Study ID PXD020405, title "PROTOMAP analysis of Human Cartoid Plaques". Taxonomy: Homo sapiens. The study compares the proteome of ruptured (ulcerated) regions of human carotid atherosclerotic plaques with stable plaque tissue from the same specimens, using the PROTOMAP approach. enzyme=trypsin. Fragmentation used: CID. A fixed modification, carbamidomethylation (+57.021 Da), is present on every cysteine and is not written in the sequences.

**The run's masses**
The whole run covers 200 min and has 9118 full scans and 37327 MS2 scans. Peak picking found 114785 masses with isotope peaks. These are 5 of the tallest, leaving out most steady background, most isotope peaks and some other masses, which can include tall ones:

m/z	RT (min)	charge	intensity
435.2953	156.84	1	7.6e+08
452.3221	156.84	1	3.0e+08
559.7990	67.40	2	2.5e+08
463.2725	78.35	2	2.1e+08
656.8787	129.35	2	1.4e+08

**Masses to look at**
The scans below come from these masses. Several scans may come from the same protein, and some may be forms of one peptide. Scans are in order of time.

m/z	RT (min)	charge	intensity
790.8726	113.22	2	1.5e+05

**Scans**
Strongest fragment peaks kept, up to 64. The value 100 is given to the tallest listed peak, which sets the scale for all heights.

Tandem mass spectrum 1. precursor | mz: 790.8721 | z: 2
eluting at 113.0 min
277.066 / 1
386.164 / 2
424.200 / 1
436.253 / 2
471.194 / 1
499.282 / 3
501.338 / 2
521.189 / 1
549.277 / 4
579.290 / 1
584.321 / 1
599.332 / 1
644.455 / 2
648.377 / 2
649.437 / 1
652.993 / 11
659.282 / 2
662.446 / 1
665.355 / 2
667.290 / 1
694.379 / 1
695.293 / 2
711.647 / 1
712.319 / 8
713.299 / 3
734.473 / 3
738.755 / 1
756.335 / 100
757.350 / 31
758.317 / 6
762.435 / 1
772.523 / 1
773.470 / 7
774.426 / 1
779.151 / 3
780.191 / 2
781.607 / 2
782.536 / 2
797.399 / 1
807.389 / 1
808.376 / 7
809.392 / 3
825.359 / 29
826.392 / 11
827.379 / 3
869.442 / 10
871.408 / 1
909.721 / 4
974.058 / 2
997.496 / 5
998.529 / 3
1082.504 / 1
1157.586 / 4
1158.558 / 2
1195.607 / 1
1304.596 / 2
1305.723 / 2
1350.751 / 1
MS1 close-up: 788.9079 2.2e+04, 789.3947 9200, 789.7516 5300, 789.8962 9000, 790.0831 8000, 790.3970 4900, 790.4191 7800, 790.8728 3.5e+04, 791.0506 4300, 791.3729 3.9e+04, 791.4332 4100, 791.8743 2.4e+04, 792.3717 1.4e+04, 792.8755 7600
ID: IYFCQIPCLN(-17.03)GGR, moderate
Assignments:
277.066 / 1 <?>
386.164 / 2 <y4>
424.200 / 1 <?>
436.253 / 2 <?>
471.194 / 1 <?>
499.282 / 3 <y5>
501.338 / 2 <?>
521.189 / 1 <?>
549.277 / 4 <?>
579.290 / 1 <y10^2>
584.321 / 1 <?>
599.332 / 1 <?>
644.455 / 2 <?>
648.377 / 2 <?>
649.437 / 1 <?>
652.993 / 11 <?>
659.282 / 2 <y6>
662.446 / 1 <?>
665.355 / 2 <?>
667.290 / 1 <?>
694.379 / 1 <?>
695.293 / 2 <b5-NH3>
711.647 / 1 <?>
712.319 / 8 <b5>
713.299 / 3 <?>
734.473 / 3 <?>
738.755 / 1 <?>
756.335 / 100 <y7>
757.350 / 31 <y7+i>
758.317 / 6 <?>
762.435 / 1 <?>
772.523 / 1 <?>
773.470 / 7 <?>
774.426 / 1 <?>
779.151 / 3 <?>
780.191 / 2 <?>
781.607 / 2 <?>
782.536 / 2 <?>
797.399 / 1 <?>
807.389 / 1 <b6-H2O>
808.376 / 7 <b6-NH3>
809.392 / 3 <b6-NH3+i>
825.359 / 29 <?>
826.392 / 11 <?>
827.379 / 3 <?>
869.442 / 10 <y8>
871.408 / 1 <?>
909.721 / 4 <?>
974.058 / 2 <?>
997.496 / 5 <y9>
998.529 / 3 <?>
1082.504 / 1 <b8>
1157.586 / 4 <?>
1158.558 / 2 <?>
1195.607 / 1 <b9>
1304.596 / 2 <y11>
1305.723 / 2 <?>
1350.751 / 1 <?>

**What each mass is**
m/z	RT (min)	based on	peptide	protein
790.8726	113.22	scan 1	IYFCQIPCLN(-17.03)GGR (uncertain)	LTBP2, if the peptide is right